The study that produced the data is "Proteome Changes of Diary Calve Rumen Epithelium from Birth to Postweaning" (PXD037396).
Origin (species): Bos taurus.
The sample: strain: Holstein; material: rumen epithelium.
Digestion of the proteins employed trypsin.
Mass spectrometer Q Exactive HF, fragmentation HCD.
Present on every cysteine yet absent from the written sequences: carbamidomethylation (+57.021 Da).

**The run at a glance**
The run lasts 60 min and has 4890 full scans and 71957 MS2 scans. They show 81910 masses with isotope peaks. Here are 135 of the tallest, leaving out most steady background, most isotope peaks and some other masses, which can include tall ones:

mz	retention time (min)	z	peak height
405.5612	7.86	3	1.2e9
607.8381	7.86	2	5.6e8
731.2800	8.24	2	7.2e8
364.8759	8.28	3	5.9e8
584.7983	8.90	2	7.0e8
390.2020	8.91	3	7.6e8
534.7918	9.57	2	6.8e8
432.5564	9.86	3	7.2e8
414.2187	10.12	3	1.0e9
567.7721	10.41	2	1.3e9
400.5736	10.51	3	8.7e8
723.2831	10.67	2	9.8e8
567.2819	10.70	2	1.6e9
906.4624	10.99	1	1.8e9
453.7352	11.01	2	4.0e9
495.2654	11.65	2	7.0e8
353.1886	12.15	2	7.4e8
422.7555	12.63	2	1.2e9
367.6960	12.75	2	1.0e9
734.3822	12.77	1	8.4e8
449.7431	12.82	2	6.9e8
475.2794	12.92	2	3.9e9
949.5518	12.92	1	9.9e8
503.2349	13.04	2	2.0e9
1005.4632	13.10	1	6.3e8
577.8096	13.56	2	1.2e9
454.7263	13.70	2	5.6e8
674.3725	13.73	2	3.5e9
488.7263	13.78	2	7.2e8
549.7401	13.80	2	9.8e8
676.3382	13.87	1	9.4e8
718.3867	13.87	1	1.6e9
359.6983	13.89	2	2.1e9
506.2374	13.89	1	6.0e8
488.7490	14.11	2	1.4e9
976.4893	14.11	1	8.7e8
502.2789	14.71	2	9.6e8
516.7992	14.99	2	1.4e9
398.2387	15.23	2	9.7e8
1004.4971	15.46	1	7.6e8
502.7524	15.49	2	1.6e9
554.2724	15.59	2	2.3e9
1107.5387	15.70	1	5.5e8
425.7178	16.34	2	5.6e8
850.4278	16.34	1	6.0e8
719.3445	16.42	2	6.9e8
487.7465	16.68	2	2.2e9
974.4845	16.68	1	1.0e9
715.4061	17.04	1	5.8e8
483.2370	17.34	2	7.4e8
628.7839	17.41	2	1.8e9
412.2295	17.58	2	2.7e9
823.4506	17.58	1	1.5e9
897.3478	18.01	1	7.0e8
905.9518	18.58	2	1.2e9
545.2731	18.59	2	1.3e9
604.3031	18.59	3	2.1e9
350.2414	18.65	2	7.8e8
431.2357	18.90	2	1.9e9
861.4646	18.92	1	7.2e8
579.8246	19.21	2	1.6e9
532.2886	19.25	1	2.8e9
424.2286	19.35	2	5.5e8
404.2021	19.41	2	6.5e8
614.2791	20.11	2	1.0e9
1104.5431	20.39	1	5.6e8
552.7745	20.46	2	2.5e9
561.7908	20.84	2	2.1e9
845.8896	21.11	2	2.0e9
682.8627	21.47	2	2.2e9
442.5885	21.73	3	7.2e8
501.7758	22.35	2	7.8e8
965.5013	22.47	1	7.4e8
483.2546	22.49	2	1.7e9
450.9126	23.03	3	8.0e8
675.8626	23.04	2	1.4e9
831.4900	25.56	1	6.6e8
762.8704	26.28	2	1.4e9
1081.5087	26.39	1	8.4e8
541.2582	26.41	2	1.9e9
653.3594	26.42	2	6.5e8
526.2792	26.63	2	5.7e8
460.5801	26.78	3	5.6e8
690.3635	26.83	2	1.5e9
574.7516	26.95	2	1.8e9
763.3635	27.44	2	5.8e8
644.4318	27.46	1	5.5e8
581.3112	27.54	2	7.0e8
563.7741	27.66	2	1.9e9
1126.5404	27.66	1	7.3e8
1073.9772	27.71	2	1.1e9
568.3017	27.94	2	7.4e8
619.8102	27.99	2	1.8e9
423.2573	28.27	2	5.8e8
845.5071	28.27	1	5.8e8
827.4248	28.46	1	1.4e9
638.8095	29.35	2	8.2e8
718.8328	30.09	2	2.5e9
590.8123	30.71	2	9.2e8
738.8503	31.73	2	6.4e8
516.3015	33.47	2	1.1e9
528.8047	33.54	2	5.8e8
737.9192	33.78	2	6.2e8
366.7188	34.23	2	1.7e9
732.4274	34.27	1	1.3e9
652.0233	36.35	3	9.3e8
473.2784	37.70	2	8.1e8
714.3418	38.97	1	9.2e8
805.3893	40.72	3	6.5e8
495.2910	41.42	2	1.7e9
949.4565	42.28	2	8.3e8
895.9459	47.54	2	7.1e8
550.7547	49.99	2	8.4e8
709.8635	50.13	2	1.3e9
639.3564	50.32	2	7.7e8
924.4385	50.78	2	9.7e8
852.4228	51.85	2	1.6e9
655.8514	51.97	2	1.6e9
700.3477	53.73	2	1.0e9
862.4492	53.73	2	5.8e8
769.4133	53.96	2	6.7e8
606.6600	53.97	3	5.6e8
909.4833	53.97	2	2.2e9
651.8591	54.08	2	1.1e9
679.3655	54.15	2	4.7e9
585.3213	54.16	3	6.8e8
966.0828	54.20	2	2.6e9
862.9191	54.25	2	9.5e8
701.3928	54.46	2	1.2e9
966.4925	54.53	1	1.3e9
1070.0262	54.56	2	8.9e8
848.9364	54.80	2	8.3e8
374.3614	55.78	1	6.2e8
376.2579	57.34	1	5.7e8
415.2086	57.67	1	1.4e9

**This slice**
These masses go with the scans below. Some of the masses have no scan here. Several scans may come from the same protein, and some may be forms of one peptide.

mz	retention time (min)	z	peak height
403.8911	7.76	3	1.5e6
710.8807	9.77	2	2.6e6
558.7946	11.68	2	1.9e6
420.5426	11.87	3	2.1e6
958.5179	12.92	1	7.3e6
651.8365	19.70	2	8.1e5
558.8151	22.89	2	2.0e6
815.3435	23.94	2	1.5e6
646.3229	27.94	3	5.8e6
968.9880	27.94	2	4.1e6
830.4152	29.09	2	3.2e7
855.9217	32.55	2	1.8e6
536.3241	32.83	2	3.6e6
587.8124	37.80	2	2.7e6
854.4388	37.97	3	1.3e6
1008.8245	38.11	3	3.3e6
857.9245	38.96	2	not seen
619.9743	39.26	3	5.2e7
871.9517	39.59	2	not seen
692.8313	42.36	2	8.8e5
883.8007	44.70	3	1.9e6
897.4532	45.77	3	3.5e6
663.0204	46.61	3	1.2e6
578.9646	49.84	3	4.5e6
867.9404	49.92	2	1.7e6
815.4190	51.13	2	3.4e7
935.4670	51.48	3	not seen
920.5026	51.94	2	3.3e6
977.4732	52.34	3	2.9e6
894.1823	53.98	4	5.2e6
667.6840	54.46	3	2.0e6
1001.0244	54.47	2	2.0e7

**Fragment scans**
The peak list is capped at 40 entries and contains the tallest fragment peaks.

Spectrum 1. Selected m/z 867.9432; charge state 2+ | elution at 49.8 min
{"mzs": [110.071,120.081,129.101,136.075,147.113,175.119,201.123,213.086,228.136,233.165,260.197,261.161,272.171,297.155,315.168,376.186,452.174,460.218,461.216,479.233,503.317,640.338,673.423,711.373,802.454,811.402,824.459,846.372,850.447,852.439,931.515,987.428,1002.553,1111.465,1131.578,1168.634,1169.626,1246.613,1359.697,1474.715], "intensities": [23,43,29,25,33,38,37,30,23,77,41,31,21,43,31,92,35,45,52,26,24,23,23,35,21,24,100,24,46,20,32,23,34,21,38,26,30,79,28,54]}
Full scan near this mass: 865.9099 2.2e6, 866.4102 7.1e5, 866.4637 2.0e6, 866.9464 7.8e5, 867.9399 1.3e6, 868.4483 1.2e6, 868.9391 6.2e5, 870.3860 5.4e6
Hits: {"IFDIDEAEEGIKDLK": 0.99}
Source protein: Eukaryotic translation initiation factor 2 subunit 2 (EIF2S2, Q5E9D0)
Ions assigned: y1+ 147.113 | y2+ 260.197 | y4+ 503.317 | y6+ 673.423 | y7+ 802.454 | y8+ 931.515 | y9+ 1002.553 | y10+ 1131.578 | y11+ 1246.613 | y12+ 1359.697 | y13+ 1474.715 | y14++ 811.402 | b2+ 261.161 | b3+ 376.186 | y1-H2O+ 129.101 | a2+ 233.165 | F immonium 120.081

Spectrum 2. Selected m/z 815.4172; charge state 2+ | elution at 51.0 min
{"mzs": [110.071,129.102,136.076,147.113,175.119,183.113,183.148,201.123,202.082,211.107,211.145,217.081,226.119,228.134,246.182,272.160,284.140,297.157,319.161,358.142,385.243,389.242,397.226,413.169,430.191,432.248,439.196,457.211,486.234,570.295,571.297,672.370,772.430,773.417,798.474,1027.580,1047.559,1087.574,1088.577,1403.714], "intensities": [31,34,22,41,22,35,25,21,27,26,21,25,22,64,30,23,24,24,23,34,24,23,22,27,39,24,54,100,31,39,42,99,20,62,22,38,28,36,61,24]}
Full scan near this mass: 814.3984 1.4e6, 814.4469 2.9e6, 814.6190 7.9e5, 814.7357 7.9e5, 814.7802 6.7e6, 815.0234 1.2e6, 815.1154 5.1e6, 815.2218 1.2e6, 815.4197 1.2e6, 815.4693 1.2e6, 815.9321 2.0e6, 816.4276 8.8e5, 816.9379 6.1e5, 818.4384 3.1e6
Hits: {"LNSDISNITPWLEK": 0.90}
Source protein: Nesprin-2 (SYNE2, F1MF78)
Ions assigned: y1+ 147.113 | y3+ 389.242 | y5+ 672.370 | y6+ 773.417 | y9+ 1087.574 | b2+ 228.134 | b4+ 430.191 | y1-H2O+ 129.102 | b2-NH3+ 211.107 | b3-H2O+ 297.157 | b4-NH3+ 413.169 | internal PWL 397.226

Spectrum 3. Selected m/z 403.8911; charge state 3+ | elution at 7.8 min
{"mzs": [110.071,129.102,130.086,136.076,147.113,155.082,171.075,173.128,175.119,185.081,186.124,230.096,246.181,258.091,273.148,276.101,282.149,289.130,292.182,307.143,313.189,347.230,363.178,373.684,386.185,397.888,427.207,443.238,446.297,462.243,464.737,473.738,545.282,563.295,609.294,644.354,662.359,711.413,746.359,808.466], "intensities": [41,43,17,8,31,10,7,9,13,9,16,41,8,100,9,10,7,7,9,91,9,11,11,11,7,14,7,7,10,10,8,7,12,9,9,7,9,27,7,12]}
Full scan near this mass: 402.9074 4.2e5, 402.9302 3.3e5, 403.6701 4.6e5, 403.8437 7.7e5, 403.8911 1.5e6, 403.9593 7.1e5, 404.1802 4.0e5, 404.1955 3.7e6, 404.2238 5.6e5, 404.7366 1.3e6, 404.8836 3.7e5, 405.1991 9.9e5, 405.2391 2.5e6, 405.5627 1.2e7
Hits: {"ESGKPGAHVTVK": 0.99}
Source protein: Heterogeneous nuclear ribonucleoproteins A2/B1 (HNRNPA2B1, Q2HJ60)
Ions assigned: y1+ 147.113 | y2+ 246.181 | y3+ 347.230 | y4+ 446.297 | y5++ 292.182 | y7+ 711.413 | y8+ 808.466 | y1-H2O+ 129.102 | y1-NH3+ 130.086 | b7-H2O+ 609.294 | b8-H2O+ 746.359 | b8-H2O++ 373.684 | b10-H2O++ 473.738 | precursor-H2O+++ 397.888 | internal PGAH 363.178 | internal PGAHV 462.243 | internal PGAHVT 563.295 | H immonium 110.071

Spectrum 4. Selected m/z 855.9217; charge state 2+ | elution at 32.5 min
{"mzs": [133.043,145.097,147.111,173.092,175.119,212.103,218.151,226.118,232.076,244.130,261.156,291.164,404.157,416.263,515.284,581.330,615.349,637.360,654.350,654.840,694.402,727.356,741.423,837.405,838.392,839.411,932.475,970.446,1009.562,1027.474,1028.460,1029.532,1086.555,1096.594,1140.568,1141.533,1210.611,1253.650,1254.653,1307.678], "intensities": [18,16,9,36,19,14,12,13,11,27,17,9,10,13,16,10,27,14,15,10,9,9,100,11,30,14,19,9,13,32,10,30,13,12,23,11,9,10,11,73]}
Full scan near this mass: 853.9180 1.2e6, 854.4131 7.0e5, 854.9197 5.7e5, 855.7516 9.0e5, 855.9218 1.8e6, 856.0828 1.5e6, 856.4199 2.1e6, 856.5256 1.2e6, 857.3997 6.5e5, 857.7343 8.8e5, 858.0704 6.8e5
Hits: {"TAACPNSSEVLYTVAK": 0.99}
Source protein: Nesprin-2 (SYNE2, F1MF78)
Ions assigned: y1+ 147.111 | y2+ 218.151 | y5+ 581.330 | y6+ 694.402 | y9+ 1009.562 | y10+ 1096.594 | y11+ 1210.611 | y12+ 1307.678 | y12++ 654.350 | b2+ 173.092 | b3+ 244.130 | b4+ 404.157 | b3-H2O+ 226.118 | a2+ 145.097 | C(cam) immonium 133.043

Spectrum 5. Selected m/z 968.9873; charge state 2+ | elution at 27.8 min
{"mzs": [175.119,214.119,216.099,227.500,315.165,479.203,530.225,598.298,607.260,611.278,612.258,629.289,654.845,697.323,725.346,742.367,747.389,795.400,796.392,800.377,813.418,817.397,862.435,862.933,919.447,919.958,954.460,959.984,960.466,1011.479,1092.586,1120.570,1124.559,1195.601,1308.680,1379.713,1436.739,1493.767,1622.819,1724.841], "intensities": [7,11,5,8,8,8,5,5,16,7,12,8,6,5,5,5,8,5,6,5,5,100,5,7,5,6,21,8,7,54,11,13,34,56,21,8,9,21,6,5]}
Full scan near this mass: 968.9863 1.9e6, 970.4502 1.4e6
Hits: {"VNTEGGAIALGHPLGASGCR": 0.99}
Source protein: Acetyl-CoA acetyltransferase 2 (ACAT2, Q17QI3)
Ions assigned: y1+ 175.119 | y4+ 479.203 | y6+ 607.260 | y8+ 817.397 | y9+ 954.460 | y10+ 1011.479 | y11+ 1124.559 | y12+ 1195.601 | y12++ 598.298 | y13+ 1308.680 | y13++ 654.845 | y14+ 1379.713 | y15+ 1436.739 | y16+ 1493.767 | y16++ 747.389 | y17+ 1622.819 | y18++ 862.435 | y19++ 919.447 | b2+ 214.119 | b3+ 315.165 | b7+ 629.289 | b8+ 742.367 | b9+ 813.418 | b12+ 1120.570 | y8-NH3+ 800.377 | b7-H2O+ 611.278 | b7-NH3+ 612.258 | b8-NH3+ 725.346 | b9-H2O+ 795.400 | b9-NH3+ 796.392 | a12+ 1092.586 | precursor-H2O++ 959.984 | precursor-NH3++ 960.466 | internal NT 216.099 | y18++ M+1 862.933

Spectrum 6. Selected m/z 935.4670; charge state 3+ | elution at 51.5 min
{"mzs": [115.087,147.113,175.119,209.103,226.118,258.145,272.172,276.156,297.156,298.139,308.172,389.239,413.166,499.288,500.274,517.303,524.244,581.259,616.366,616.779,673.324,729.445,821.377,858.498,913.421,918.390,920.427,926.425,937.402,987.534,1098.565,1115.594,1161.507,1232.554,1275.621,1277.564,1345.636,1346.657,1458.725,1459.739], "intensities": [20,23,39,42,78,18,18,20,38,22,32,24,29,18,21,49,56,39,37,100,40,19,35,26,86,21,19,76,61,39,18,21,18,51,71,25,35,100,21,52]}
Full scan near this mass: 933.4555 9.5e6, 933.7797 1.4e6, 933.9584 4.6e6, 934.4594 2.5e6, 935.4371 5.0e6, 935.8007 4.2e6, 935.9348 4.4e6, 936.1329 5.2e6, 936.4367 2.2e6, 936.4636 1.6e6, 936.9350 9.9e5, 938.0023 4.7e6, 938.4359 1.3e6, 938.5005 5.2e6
Hits: {"AHVTDPEADPQALLACQEELVQLEK": 0.99}
Source protein: Nesprin-2 (SYNE2, F1MF78)
Ions assigned: y1+ 147.113 | y2+ 276.156 | y3+ 389.239 | y4+ 517.303 | y5+ 616.366 | y6+ 729.445 | y7+ 858.498 | y8+ 987.534 | y9+ 1115.594 | y10+ 1275.621 | y11+ 1346.657 | y12+ 1459.739 | b2+ 209.103 | b3+ 308.172 | b5+ 524.244 | b8+ 821.377 | b11+ 1161.507 | b11++ 581.259 | b12+ 1232.554 | b12++ 616.779 | b13+ 1345.636 | b13++ 673.324 | b14+ 1458.725 | y2-H2O+ 258.145 | y4-H2O+ 499.288 | y4-NH3+ 500.274 | y9-NH3+ 1098.565 | b9-H2O+ 918.390 | internal PQ 226.118 | internal PQA 297.156 | internal PEA 298.139 | internal DPEA 413.166

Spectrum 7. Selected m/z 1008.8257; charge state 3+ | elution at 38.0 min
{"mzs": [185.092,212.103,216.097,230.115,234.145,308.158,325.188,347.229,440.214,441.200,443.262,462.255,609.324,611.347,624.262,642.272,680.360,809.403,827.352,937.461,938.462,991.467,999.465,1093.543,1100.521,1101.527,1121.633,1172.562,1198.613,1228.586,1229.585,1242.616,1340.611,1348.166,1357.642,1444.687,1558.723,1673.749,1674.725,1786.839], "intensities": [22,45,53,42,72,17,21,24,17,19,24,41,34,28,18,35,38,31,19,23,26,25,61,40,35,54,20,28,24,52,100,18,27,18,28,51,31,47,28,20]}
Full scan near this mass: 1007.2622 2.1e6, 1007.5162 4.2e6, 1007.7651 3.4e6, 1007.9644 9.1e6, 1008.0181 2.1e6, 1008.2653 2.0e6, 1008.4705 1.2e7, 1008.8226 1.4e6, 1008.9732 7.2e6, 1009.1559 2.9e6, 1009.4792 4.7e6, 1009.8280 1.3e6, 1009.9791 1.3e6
Hits: {"SQNPDSPLPSVDEVDHGEPLAASAPAPQAK": 0.60}
Source protein: Nesprin-2 (SYNE2, F1MF78), if the peptide is right
Ions assigned: y4+ 443.262 | y6+ 611.347 | y12+ 1121.633 | y22++ 1093.543 | y24++ 1198.613 | y27++ 1348.166 | b2+ 216.097

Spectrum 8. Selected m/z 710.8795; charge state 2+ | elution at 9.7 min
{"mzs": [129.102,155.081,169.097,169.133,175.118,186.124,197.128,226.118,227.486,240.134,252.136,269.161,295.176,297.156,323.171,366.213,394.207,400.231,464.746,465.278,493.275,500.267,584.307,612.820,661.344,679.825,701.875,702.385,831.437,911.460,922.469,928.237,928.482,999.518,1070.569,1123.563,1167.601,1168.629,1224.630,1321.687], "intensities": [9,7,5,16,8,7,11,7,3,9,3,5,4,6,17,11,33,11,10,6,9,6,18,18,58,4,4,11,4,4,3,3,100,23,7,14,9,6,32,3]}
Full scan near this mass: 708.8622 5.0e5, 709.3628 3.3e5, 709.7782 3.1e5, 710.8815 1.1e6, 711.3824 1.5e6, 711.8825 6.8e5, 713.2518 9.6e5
Hits: {"VPGPAAPESSKPQR": 0.99}
Source protein: Nesprin-2 (SYNE2, F1MF78)
Ions assigned: y1+ 175.118 | y3+ 400.231 | y6+ 702.385 | y7+ 831.437 | y8+ 928.482 | y8++ 464.746 | y9+ 999.518 | y9++ 500.267 | y10+ 1070.569 | y11+ 1167.601 | y11++ 584.307 | y12+ 1224.630 | y12++ 612.820 | y13+ 1321.687 | y13++ 661.344 | b2+ 197.128 | b6+ 493.275 | y8-NH3+ 911.460 | a2+ 169.133 | a6+ 465.278 | precursor-H2O++ 701.875 | internal PG 155.081 | internal PA 169.097 | internal PQ 226.118 | internal PAA 240.134 | internal PGP 252.136 | internal GPAA 297.156 | internal PGPA 323.171 | internal PGPAA 394.207

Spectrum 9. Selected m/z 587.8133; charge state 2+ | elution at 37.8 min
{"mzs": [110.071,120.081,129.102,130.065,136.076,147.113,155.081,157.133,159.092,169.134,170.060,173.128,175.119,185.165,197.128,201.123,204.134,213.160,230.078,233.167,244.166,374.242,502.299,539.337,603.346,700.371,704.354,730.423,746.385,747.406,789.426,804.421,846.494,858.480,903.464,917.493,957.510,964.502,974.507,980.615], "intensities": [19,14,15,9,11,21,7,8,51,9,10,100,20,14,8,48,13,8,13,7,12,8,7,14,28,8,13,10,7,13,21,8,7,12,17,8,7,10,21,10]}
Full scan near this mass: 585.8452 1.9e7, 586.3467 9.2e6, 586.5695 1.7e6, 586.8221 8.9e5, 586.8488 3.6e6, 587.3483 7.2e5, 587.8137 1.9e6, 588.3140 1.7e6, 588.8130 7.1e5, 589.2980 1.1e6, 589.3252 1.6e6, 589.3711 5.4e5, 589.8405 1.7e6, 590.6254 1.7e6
Hits: {"SLANWTQNLK": 0.99}
Source protein: Nesprin-2 (SYNE2, F1MF78)
Ions assigned: y1+ 147.113 | y3+ 374.242 | y4+ 502.299 | y5+ 603.346 | y6+ 789.426 | y7+ 903.464 | y8+ 974.507 | b2+ 201.123 | y1-H2O+ 129.102 | a2+ 173.128 | a3+ 244.166 | W immonium 159.092

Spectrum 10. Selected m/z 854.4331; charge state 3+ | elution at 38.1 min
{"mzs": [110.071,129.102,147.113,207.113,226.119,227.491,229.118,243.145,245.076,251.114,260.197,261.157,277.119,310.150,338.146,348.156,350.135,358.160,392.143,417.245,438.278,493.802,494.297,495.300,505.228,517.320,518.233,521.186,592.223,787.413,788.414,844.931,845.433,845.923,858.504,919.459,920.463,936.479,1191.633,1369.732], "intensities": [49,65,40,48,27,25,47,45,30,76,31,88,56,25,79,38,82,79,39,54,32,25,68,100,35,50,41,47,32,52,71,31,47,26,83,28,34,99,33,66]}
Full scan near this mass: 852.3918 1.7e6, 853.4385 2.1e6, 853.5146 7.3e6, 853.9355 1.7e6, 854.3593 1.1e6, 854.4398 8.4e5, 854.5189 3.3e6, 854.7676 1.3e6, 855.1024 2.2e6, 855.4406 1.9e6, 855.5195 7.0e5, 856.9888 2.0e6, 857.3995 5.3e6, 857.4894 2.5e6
Hits: {"SFDVNKPGCEVNDLKGGVAGGSILK": 0.60}
Source protein: a variant or close relative of Eukaryotic translation initiation factor 2 subunit 3 (EIF2S3, Q2KHU8), if the peptide is right
Ions assigned: y1+ 147.113 | y2+ 260.197 | y10+ 858.504 | y11++ 493.802 | b3+ 350.135 | y1-H2O+ 129.102 | a2+ 207.113

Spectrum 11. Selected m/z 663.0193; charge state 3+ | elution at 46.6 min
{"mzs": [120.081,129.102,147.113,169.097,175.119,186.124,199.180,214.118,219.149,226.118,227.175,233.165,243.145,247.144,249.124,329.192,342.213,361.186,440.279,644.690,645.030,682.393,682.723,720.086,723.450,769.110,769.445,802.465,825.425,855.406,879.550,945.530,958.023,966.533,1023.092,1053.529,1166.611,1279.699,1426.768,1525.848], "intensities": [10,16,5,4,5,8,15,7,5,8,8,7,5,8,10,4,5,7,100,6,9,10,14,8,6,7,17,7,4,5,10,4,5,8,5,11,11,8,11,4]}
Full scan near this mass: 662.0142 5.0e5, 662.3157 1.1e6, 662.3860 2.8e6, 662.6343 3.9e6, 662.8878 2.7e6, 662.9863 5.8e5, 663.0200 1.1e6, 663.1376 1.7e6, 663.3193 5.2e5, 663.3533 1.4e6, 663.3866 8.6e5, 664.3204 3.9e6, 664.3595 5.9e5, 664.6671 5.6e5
Hits: {"LLLSEEEVEKGIEIEEK": 0.60}
Source protein: Phosphopantothenate--cysteine ligase (PPCS, A0A3S5ZP75), if the peptide is right
Ions assigned: y1+ 147.113 | y8+ 945.530 | b2+ 227.175 | y1-H2O+ 129.102 | a2+ 199.180

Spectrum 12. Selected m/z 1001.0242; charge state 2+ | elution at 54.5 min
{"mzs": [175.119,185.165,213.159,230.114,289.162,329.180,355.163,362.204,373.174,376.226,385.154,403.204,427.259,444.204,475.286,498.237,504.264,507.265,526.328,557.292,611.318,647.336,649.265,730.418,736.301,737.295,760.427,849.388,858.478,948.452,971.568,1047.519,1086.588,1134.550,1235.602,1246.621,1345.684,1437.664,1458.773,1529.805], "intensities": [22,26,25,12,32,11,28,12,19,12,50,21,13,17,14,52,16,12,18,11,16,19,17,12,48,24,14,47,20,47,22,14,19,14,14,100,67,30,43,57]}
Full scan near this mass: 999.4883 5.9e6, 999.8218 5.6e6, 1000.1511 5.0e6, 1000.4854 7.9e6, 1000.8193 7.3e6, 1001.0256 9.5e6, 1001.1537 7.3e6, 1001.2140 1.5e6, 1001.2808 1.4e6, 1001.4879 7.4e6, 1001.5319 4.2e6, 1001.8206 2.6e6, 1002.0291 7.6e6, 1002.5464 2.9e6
Hits: {"VDASVALVCDIQNTLINR": 0.99}
Source protein: Short/branched chain specific acyl-CoA dehydrogenase, mitochondrial (ACADSB, Q5EAD4)
Ions assigned: y1+ 175.119 | y2+ 289.162 | y6+ 730.418 | y7+ 858.478 | y8+ 971.568 | y9+ 1086.588 | y10+ 1246.621 | y11+ 1345.684 | y12+ 1458.773 | y13+ 1529.805 | b4+ 373.174 | b4-H2O+ 355.163 | internal NTL 329.180
Probable co-eluting peptide: VLYAAELSQMQTQVSDTSVVLSMDNNR [z=3] - b2+ 213.159 | y3+ 403.204 | b6+ 647.336 | y6+ 736.301 | b7+ 760.427 | y7+ 849.388 | y8+ 948.452 | y9+ 1047.519 | y10+ 1134.550 | y11+ 1235.602 | y13+ 1437.664

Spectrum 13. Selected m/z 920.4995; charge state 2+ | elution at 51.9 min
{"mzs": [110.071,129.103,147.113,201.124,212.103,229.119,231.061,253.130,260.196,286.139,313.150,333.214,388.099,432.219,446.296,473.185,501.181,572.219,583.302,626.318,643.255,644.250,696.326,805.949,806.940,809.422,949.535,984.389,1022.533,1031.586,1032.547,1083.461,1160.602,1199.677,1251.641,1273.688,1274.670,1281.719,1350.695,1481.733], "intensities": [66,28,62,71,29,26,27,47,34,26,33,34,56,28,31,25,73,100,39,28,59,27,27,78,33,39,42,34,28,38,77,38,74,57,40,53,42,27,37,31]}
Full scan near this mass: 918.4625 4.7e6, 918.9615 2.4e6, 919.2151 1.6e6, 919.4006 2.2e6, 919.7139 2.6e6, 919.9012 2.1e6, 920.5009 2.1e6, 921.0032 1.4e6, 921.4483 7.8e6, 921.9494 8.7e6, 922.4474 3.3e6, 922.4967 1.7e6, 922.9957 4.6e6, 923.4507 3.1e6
Hits: {"TDLTQHILVDDVMVLK": 0.99}
Source protein: Nesprin-2 (SYNE2, F1MF78)
Ions assigned: y1+ 147.113 | y2+ 260.196 | y9+ 1031.586 | y11+ 1281.719 | b6+ 696.326 | b7+ 809.422 | b11+ 1251.641 | b11++ 626.318 | b12+ 1350.695 | b13+ 1481.733 | y1-H2O+ 129.103 | H immonium 110.071

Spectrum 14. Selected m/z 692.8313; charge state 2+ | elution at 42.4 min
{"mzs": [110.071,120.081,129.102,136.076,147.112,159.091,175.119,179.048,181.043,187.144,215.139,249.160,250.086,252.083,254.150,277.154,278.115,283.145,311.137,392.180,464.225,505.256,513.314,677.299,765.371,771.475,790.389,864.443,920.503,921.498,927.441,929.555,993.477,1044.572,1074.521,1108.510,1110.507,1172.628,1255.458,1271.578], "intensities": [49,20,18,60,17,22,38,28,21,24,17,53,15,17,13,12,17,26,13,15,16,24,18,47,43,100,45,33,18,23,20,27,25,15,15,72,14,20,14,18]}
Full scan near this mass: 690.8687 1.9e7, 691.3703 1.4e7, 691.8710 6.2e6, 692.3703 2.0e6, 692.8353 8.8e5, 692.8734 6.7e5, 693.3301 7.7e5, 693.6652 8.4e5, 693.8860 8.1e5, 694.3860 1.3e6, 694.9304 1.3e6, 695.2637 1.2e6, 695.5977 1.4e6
Hits: {"LYDEVNMMTIR": 0.99}
Source protein: Nesprin-2 (SYNE2, F1MF78)
Ions assigned: y1+ 175.119 | y6+ 765.371 | y7+ 864.443 | y8+ 993.477 | y9+ 1108.510 | y10+ 1271.578 | b2+ 277.154 | b3+ 392.180 | a2+ 249.160 | Y immonium 136.076

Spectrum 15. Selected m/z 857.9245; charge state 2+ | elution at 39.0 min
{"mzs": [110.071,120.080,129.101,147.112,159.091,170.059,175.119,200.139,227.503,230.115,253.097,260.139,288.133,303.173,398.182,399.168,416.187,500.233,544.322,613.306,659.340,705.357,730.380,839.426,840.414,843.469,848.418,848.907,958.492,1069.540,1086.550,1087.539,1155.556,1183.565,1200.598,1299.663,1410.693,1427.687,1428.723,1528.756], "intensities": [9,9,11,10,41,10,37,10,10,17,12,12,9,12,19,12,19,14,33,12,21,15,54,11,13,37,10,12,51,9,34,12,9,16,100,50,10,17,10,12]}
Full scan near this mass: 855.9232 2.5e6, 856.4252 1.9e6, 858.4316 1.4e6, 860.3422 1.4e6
Hits: {"WTQVNQDIADQLQR": 0.99}
Source protein: Nesprin-2 (SYNE2, F1MF78)
Ions assigned: y1+ 175.119 | y2+ 303.173 | y4+ 544.322 | y5+ 659.340 | y6+ 730.380 | y7+ 843.469 | y8+ 958.492 | y9+ 1086.550 | y10+ 1200.598 | y11+ 1299.663 | y13+ 1528.756 | b2+ 288.133 | b3+ 416.187 | y9-NH3+ 1069.540 | y10-NH3+ 1183.565 | y12-NH3+ 1410.693 | y12-H2O++ 705.357 | b3-H2O+ 398.182 | b3-NH3+ 399.168 | a2+ 260.139 | internal TQ 230.115 | W immonium 159.091

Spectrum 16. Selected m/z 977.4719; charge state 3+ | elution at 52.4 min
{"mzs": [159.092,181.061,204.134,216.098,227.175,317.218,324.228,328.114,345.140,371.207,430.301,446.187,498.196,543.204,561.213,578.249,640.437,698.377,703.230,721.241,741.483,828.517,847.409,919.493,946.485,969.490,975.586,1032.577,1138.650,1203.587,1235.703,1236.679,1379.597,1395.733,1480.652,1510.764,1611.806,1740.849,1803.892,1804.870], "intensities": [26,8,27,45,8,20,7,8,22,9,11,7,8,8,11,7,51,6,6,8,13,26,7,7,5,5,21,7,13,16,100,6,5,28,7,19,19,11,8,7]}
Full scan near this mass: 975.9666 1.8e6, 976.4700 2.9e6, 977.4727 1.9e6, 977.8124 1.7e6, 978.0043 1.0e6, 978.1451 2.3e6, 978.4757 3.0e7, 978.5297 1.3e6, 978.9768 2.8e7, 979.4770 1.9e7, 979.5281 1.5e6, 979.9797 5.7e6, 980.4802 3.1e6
Hits: {"ALWLSDNQAQPLLTFQTDTDHTTGEK": 0.60}
Source protein: Leucine-rich repeat-containing protein 1 (LRRC1, A0A3Q1LTV0), if the peptide is right
Ions assigned: y12+ 1379.597 | y13+ 1480.652 | y16+ 1803.892 | b3+ 371.207 | W immonium 159.092

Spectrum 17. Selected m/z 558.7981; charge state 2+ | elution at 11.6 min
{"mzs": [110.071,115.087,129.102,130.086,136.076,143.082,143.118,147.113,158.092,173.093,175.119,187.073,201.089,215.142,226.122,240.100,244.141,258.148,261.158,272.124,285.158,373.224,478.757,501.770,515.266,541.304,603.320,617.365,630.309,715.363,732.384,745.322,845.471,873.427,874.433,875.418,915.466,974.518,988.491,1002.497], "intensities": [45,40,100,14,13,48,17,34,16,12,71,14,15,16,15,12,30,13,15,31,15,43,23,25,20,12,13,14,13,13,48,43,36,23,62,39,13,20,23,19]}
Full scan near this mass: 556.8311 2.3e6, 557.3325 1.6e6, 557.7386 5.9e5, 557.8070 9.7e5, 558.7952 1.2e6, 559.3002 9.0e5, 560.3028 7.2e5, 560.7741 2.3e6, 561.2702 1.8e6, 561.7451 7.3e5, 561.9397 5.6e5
Hits: {"AAEIDDKLNK": 0.99}
Source protein: Nesprin-2 (SYNE2, F1MF78)
Ions assigned: y1+ 147.113 | y2+ 261.158 | y5+ 617.365 | y6+ 732.384 | y7+ 845.471 | y8+ 974.518 | b2+ 143.082 | b3+ 272.124 | y1-H2O+ 129.102 | y1-NH3+ 130.086 | y6-NH3+ 715.363 | y8-H2O++ 478.757 | a2+ 115.087

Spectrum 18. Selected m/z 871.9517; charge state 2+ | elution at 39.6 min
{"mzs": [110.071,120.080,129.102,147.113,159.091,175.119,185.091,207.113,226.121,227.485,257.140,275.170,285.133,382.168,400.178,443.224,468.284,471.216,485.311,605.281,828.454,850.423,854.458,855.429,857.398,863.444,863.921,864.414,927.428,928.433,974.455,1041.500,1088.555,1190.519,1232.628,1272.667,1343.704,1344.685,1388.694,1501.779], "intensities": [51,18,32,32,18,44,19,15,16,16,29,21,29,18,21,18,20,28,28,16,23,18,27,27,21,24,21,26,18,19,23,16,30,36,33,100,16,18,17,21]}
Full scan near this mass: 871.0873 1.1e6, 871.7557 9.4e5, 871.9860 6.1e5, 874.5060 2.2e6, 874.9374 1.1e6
Hits: {"PSSQAPSGLLSLEAEEK": 0.75}
Source protein: Phosphopantothenate--cysteine ligase (PPCS, A0A3S5ZP75), if the peptide is right
Ions assigned: y1+ 147.113 | y5+ 605.281 | y12+ 1272.667 | y13+ 1343.704 | b2+ 185.091 | b4+ 400.178 | b5+ 471.216 | y1-H2O+ 129.102 | b4-H2O+ 382.168 | a5+ 443.224 | precursor-NH3++ 863.444 | internal PSGLL 468.284

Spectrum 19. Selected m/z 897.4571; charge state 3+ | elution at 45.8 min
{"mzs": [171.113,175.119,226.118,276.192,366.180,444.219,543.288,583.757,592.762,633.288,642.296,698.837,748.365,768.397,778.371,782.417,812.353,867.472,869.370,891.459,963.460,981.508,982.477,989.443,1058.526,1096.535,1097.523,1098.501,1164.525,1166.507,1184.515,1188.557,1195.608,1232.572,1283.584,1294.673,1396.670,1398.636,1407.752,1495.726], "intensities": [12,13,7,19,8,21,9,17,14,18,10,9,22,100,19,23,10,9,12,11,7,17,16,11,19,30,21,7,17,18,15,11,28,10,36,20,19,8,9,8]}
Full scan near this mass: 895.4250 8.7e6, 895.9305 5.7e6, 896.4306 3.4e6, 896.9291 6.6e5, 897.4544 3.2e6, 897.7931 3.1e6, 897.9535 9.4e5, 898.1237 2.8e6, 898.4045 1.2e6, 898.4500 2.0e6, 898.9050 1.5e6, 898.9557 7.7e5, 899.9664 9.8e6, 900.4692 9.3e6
Hits: {"DRPQEADGIDSVIVVDNVPQVGPDR": 0.90}
Source protein: Eukaryotic translation initiation factor 3 subunit B (EIF3B, A7MB16)
Ions assigned: y1+ 175.119 | y4+ 444.219 | y5+ 543.288 | y7+ 768.397 | y8+ 867.472 | y9+ 981.508 | y10+ 1096.535 | y11+ 1195.608 | y12+ 1294.673 | y13+ 1407.752 | b7+ 812.353 | b8+ 869.370 | b11+ 1184.515 | b11++ 592.762 | b12+ 1283.584 | b12++ 642.296 | b13+ 1396.670 | b13++ 698.837 | b14+ 1495.726 | b14++ 748.365 | b11-H2O+ 1166.507 | b11-H2O++ 583.757 | b12-H2O++ 633.288 | internal GI 171.113 | internal PQ 226.118

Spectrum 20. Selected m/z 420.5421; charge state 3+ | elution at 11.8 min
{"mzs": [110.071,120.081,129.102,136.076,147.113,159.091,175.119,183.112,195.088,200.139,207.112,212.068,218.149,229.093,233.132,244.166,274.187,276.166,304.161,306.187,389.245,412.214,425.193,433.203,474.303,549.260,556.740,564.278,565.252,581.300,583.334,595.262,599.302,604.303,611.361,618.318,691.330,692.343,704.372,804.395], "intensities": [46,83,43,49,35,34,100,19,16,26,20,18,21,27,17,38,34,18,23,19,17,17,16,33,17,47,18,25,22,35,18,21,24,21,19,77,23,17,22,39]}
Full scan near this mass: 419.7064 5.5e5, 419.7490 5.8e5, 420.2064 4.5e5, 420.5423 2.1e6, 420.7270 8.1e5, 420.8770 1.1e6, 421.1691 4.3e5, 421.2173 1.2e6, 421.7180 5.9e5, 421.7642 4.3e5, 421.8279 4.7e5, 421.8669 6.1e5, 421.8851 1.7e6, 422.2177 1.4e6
Hits: {"LNNNWGKEER": 0.99}
Source protein: Galectin (LGALS3, A6QLZ0)
Ions assigned: y1+ 175.119 | y2+ 304.161 | y3+ 433.203 | y5+ 618.318 | y6+ 804.395 | y9-NH3++ 565.252 | a2+ 200.139 | W immonium 159.091

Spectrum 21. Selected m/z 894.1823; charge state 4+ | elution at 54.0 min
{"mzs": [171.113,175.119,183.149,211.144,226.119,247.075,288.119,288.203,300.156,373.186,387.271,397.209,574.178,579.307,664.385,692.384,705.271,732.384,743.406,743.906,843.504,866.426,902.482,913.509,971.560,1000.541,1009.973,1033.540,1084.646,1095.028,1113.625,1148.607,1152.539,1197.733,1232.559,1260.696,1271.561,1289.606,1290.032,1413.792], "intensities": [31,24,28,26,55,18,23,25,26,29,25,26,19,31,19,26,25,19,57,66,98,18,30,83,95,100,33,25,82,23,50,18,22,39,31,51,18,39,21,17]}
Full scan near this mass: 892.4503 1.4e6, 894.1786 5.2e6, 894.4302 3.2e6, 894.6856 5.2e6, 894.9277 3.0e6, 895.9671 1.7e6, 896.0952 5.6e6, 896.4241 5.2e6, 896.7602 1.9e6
Hits: {"IGETPLADSILCDGLTDAFHNYHMGITAENVAK": 0.90}
Source protein: Acetyl-CoA acetyltransferase 2 (ACAT2, Q17QI3)
Ions assigned: y7+ 732.384 | y9+ 902.482 | y10+ 1033.540 | y15++ 866.426 | y18++ 1009.973 | y20++ 1095.028 | y21++ 1152.539 | y22++ 1232.559 | b2+ 171.113 | b3+ 300.156

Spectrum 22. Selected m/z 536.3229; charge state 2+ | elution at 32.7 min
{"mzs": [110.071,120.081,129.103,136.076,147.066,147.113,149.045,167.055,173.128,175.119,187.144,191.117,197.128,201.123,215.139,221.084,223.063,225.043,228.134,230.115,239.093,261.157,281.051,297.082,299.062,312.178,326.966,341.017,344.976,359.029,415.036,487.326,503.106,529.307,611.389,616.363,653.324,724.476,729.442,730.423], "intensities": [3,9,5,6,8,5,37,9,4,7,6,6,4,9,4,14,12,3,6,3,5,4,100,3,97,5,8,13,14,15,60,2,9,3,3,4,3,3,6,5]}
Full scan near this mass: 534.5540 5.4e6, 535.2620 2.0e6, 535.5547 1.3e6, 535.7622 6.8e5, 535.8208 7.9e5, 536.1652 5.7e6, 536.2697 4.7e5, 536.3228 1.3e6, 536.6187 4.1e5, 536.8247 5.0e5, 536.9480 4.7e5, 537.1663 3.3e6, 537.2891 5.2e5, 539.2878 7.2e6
Hits: {"LTQLELINK": 0.90}
Source protein: Nesprin-2 (SYNE2, F1MF78)
Ions assigned: y1+ 147.113 | y2+ 261.157 | y4+ 487.326 | y5+ 616.363 | y6+ 729.442 | b2+ 215.139 | y1-H2O+ 129.103 | b2-H2O+ 197.128 | a2+ 187.144

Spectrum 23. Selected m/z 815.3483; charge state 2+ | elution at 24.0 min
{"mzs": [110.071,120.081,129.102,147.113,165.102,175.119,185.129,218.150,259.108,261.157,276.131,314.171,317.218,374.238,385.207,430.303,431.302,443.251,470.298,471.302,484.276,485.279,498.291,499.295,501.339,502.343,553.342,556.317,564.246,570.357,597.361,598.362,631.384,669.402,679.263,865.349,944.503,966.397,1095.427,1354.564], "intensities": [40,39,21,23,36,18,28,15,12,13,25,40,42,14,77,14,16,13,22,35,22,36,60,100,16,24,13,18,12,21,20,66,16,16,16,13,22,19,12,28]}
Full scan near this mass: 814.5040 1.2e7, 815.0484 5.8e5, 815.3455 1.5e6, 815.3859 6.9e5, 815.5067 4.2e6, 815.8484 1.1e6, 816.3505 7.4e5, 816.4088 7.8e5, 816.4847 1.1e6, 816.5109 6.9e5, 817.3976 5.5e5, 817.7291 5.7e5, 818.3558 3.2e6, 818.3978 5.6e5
Hits: {"FQSTAETWDQCEK": 0.99}
Source protein: Nesprin-2 (SYNE2, F1MF78)
Ions assigned: y1+ 147.113 | y4+ 564.246 | y5+ 679.263 | y6+ 865.349 | y7+ 966.397 | y8+ 1095.427 | b2+ 276.131 | b11+ 1354.564 | y1-H2O+ 129.102 | b2-NH3+ 259.108 | F immonium 120.081

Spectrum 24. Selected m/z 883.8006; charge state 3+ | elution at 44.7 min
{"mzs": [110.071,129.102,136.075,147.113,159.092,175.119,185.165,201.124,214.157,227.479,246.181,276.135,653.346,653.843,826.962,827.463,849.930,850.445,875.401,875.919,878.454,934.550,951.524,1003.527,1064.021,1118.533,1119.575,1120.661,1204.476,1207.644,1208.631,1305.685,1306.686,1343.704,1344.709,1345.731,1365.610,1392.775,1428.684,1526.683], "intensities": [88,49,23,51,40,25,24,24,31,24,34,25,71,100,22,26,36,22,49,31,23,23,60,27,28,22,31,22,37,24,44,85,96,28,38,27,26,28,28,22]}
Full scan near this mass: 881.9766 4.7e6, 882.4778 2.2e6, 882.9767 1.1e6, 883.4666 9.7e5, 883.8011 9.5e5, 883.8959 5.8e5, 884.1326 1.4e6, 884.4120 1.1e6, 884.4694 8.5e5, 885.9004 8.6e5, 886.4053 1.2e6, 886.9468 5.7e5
Hits: {"KPADLQNLAPGTHPPFITFNNEVK selected as M+1": 0.35}
Source protein: Chloride intracellular channel protein 4 (CLIC4, Q9XSA7), if the peptide is right
Ions assigned: y1+ 147.113 | y2+ 246.181 | y10+ 1208.631 | y11+ 1305.685 | y11++ 653.346 | b9+ 951.524 | b13+ 1343.704 | y1-H2O+ 129.102 | H immonium 110.071 | y11++ M+1 653.843 | y11+ M+1 1306.686 | b13+ M+1 1344.709

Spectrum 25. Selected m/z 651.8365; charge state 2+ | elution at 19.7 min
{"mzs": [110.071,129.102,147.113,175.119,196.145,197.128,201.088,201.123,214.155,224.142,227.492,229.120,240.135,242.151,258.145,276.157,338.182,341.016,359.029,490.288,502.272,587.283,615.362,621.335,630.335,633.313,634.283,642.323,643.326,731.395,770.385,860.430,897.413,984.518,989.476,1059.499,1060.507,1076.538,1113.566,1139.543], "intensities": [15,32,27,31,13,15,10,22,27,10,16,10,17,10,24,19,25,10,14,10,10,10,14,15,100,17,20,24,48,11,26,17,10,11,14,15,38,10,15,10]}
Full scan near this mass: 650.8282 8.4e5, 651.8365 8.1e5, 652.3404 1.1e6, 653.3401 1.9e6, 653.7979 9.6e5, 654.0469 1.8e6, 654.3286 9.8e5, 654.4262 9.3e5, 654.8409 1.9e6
Hits: unassigned

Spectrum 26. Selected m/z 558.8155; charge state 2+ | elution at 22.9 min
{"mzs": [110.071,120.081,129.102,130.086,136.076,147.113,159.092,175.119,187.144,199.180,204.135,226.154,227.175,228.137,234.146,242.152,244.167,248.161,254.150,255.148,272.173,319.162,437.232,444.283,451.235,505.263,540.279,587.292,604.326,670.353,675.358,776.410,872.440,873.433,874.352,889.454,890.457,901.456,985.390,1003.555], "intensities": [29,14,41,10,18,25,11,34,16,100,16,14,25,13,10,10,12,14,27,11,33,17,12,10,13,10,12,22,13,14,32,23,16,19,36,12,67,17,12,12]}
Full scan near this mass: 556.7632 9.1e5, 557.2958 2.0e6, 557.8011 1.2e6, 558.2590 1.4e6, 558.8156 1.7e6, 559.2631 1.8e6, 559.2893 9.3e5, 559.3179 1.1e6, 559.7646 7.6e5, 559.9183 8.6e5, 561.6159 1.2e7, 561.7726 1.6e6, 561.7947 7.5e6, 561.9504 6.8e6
Hits: {"LLNTANLETK": 0.99}
Source protein: Nesprin-2 (SYNE2, F1MF78)
Ions assigned: y1+ 147.113 | y2+ 248.161 | y5+ 604.326 | y6+ 675.358 | y7+ 776.410 | y8+ 890.457 | y9+ 1003.555 | b2+ 227.175 | y1-H2O+ 129.102 | y1-NH3+ 130.086 | y5-NH3+ 587.292 | y8-H2O+ 872.440 | y8-NH3+ 873.433 | a2+ 199.180

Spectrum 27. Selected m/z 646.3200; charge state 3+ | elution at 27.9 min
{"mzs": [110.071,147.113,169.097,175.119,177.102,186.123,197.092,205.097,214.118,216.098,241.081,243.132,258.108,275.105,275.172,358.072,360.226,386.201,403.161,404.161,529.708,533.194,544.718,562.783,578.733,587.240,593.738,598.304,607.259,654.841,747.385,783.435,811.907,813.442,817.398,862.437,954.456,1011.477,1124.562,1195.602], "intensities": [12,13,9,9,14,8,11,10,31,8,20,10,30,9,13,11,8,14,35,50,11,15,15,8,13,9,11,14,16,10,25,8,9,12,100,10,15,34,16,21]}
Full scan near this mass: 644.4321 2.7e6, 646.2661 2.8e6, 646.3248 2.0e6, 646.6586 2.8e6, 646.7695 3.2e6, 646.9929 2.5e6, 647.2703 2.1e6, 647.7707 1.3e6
Same neutral mass as scan 5, in a different charge state and at about the same time. Recurring here: scan 5's y9+, y10+, y11+, y12+, y12++, y13++, y16++ and y18++.
Hits: {"VNTEGGAIALGHPLGASGCR": 0.90}
Source protein: Acetyl-CoA acetyltransferase 2 (ACAT2, Q17QI3)
Ions assigned: y1+ 175.119 | y6+ 607.259 | y8+ 817.398 | y9+ 954.456 | y10+ 1011.477 | y11+ 1124.562 | y11++ 562.783 | y12+ 1195.602 | y12++ 598.304 | y13++ 654.841 | y16++ 747.385 | y17++ 811.907 | y18++ 862.437 | b2+ 214.118 | b2-NH3+ 197.092 | a2+ 186.123 | internal NT 216.098 | H immonium 110.071

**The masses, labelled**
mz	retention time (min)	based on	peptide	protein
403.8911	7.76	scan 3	ESGKPGAHVTVK	HNRNPA2B1
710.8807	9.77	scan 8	VPGPAAPESSKPQR	SYNE2
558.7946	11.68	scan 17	AAEIDDKLNK	SYNE2
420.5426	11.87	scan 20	LNNNWGKEER	LGALS3
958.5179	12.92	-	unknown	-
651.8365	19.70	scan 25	unknown	-
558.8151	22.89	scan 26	LLNTANLETK	SYNE2
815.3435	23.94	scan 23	FQSTAETWDQCEK	SYNE2
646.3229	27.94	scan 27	VNTEGGAIALGHPLGASGCR	ACAT2
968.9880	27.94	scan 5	VNTEGGAIALGHPLGASGCR	ACAT2
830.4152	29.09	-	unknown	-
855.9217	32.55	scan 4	TAACPNSSEVLYTVAK	SYNE2
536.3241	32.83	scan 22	LTQLELINK	SYNE2
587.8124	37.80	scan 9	SLANWTQNLK	SYNE2
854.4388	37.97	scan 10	SFDVNKPGCEVNDLKGGVAGGSILK (uncertain)	a variant or close relative of EIF2S3, if the peptide is right
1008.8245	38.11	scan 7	SQNPDSPLPSVDEVDHGEPLAASAPAPQAK (uncertain)	SYNE2, if the peptide is right
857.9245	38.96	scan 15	WTQVNQDIADQLQR	SYNE2
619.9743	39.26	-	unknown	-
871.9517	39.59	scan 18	PSSQAPSGLLSLEAEEK (uncertain)	PPCS, if the peptide is right
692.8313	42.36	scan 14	LYDEVNMMTIR	SYNE2
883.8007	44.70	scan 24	KPADLQNLAPGTHPPFITFNNEVK selected as M+1 (only a guess)	CLIC4, if the peptide is right
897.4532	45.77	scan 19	DRPQEADGIDSVIVVDNVPQVGPDR	EIF3B
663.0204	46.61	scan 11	LLLSEEEVEKGIEIEEK (uncertain)	PPCS, if the peptide is right
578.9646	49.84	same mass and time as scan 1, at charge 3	IFDIDEAEEGIKDLK	EIF2S2
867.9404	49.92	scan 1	IFDIDEAEEGIKDLK	EIF2S2
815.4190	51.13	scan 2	LNSDISNITPWLEK	SYNE2
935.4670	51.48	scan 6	AHVTDPEADPQALLACQEELVQLEK	SYNE2
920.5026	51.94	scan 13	TDLTQHILVDDVMVLK	SYNE2
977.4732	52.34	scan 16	ALWLSDNQAQPLLTFQTDTDHTTGEK (uncertain)	LRRC1, if the peptide is right
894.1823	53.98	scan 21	IGETPLADSILCDGLTDAFHNYHMGITAENVAK	ACAT2
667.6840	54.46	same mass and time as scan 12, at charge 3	VDASVALVCDIQNTLINR	ACADSB
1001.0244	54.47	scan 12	VDASVALVCDIQNTLINR	ACADSB

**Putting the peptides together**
- Scans 2, 4, 6, 8, 9, 13, 14, 15, 17, 22, 23 and 26: 12 peptides of Nesprin-2 (SYNE2, F1MF78). These scans cover residues 5290-5300, 5371-5384, 5774-5783, 5811-5823, 5863-5872, 5879-5894, 5995-6004, 6164-6179, 6196-6204, 6587-6600, 6718-6742 and 6848-6861 of its 6920 residues. Scan 7 may belong here too.
- Scans 5, 21 and 27: 2 peptides of Acetyl-CoA acetyltransferase 2 (ACAT2, Q17QI3). These scans cover residues 137-169 and 342-361 of its 397 residues.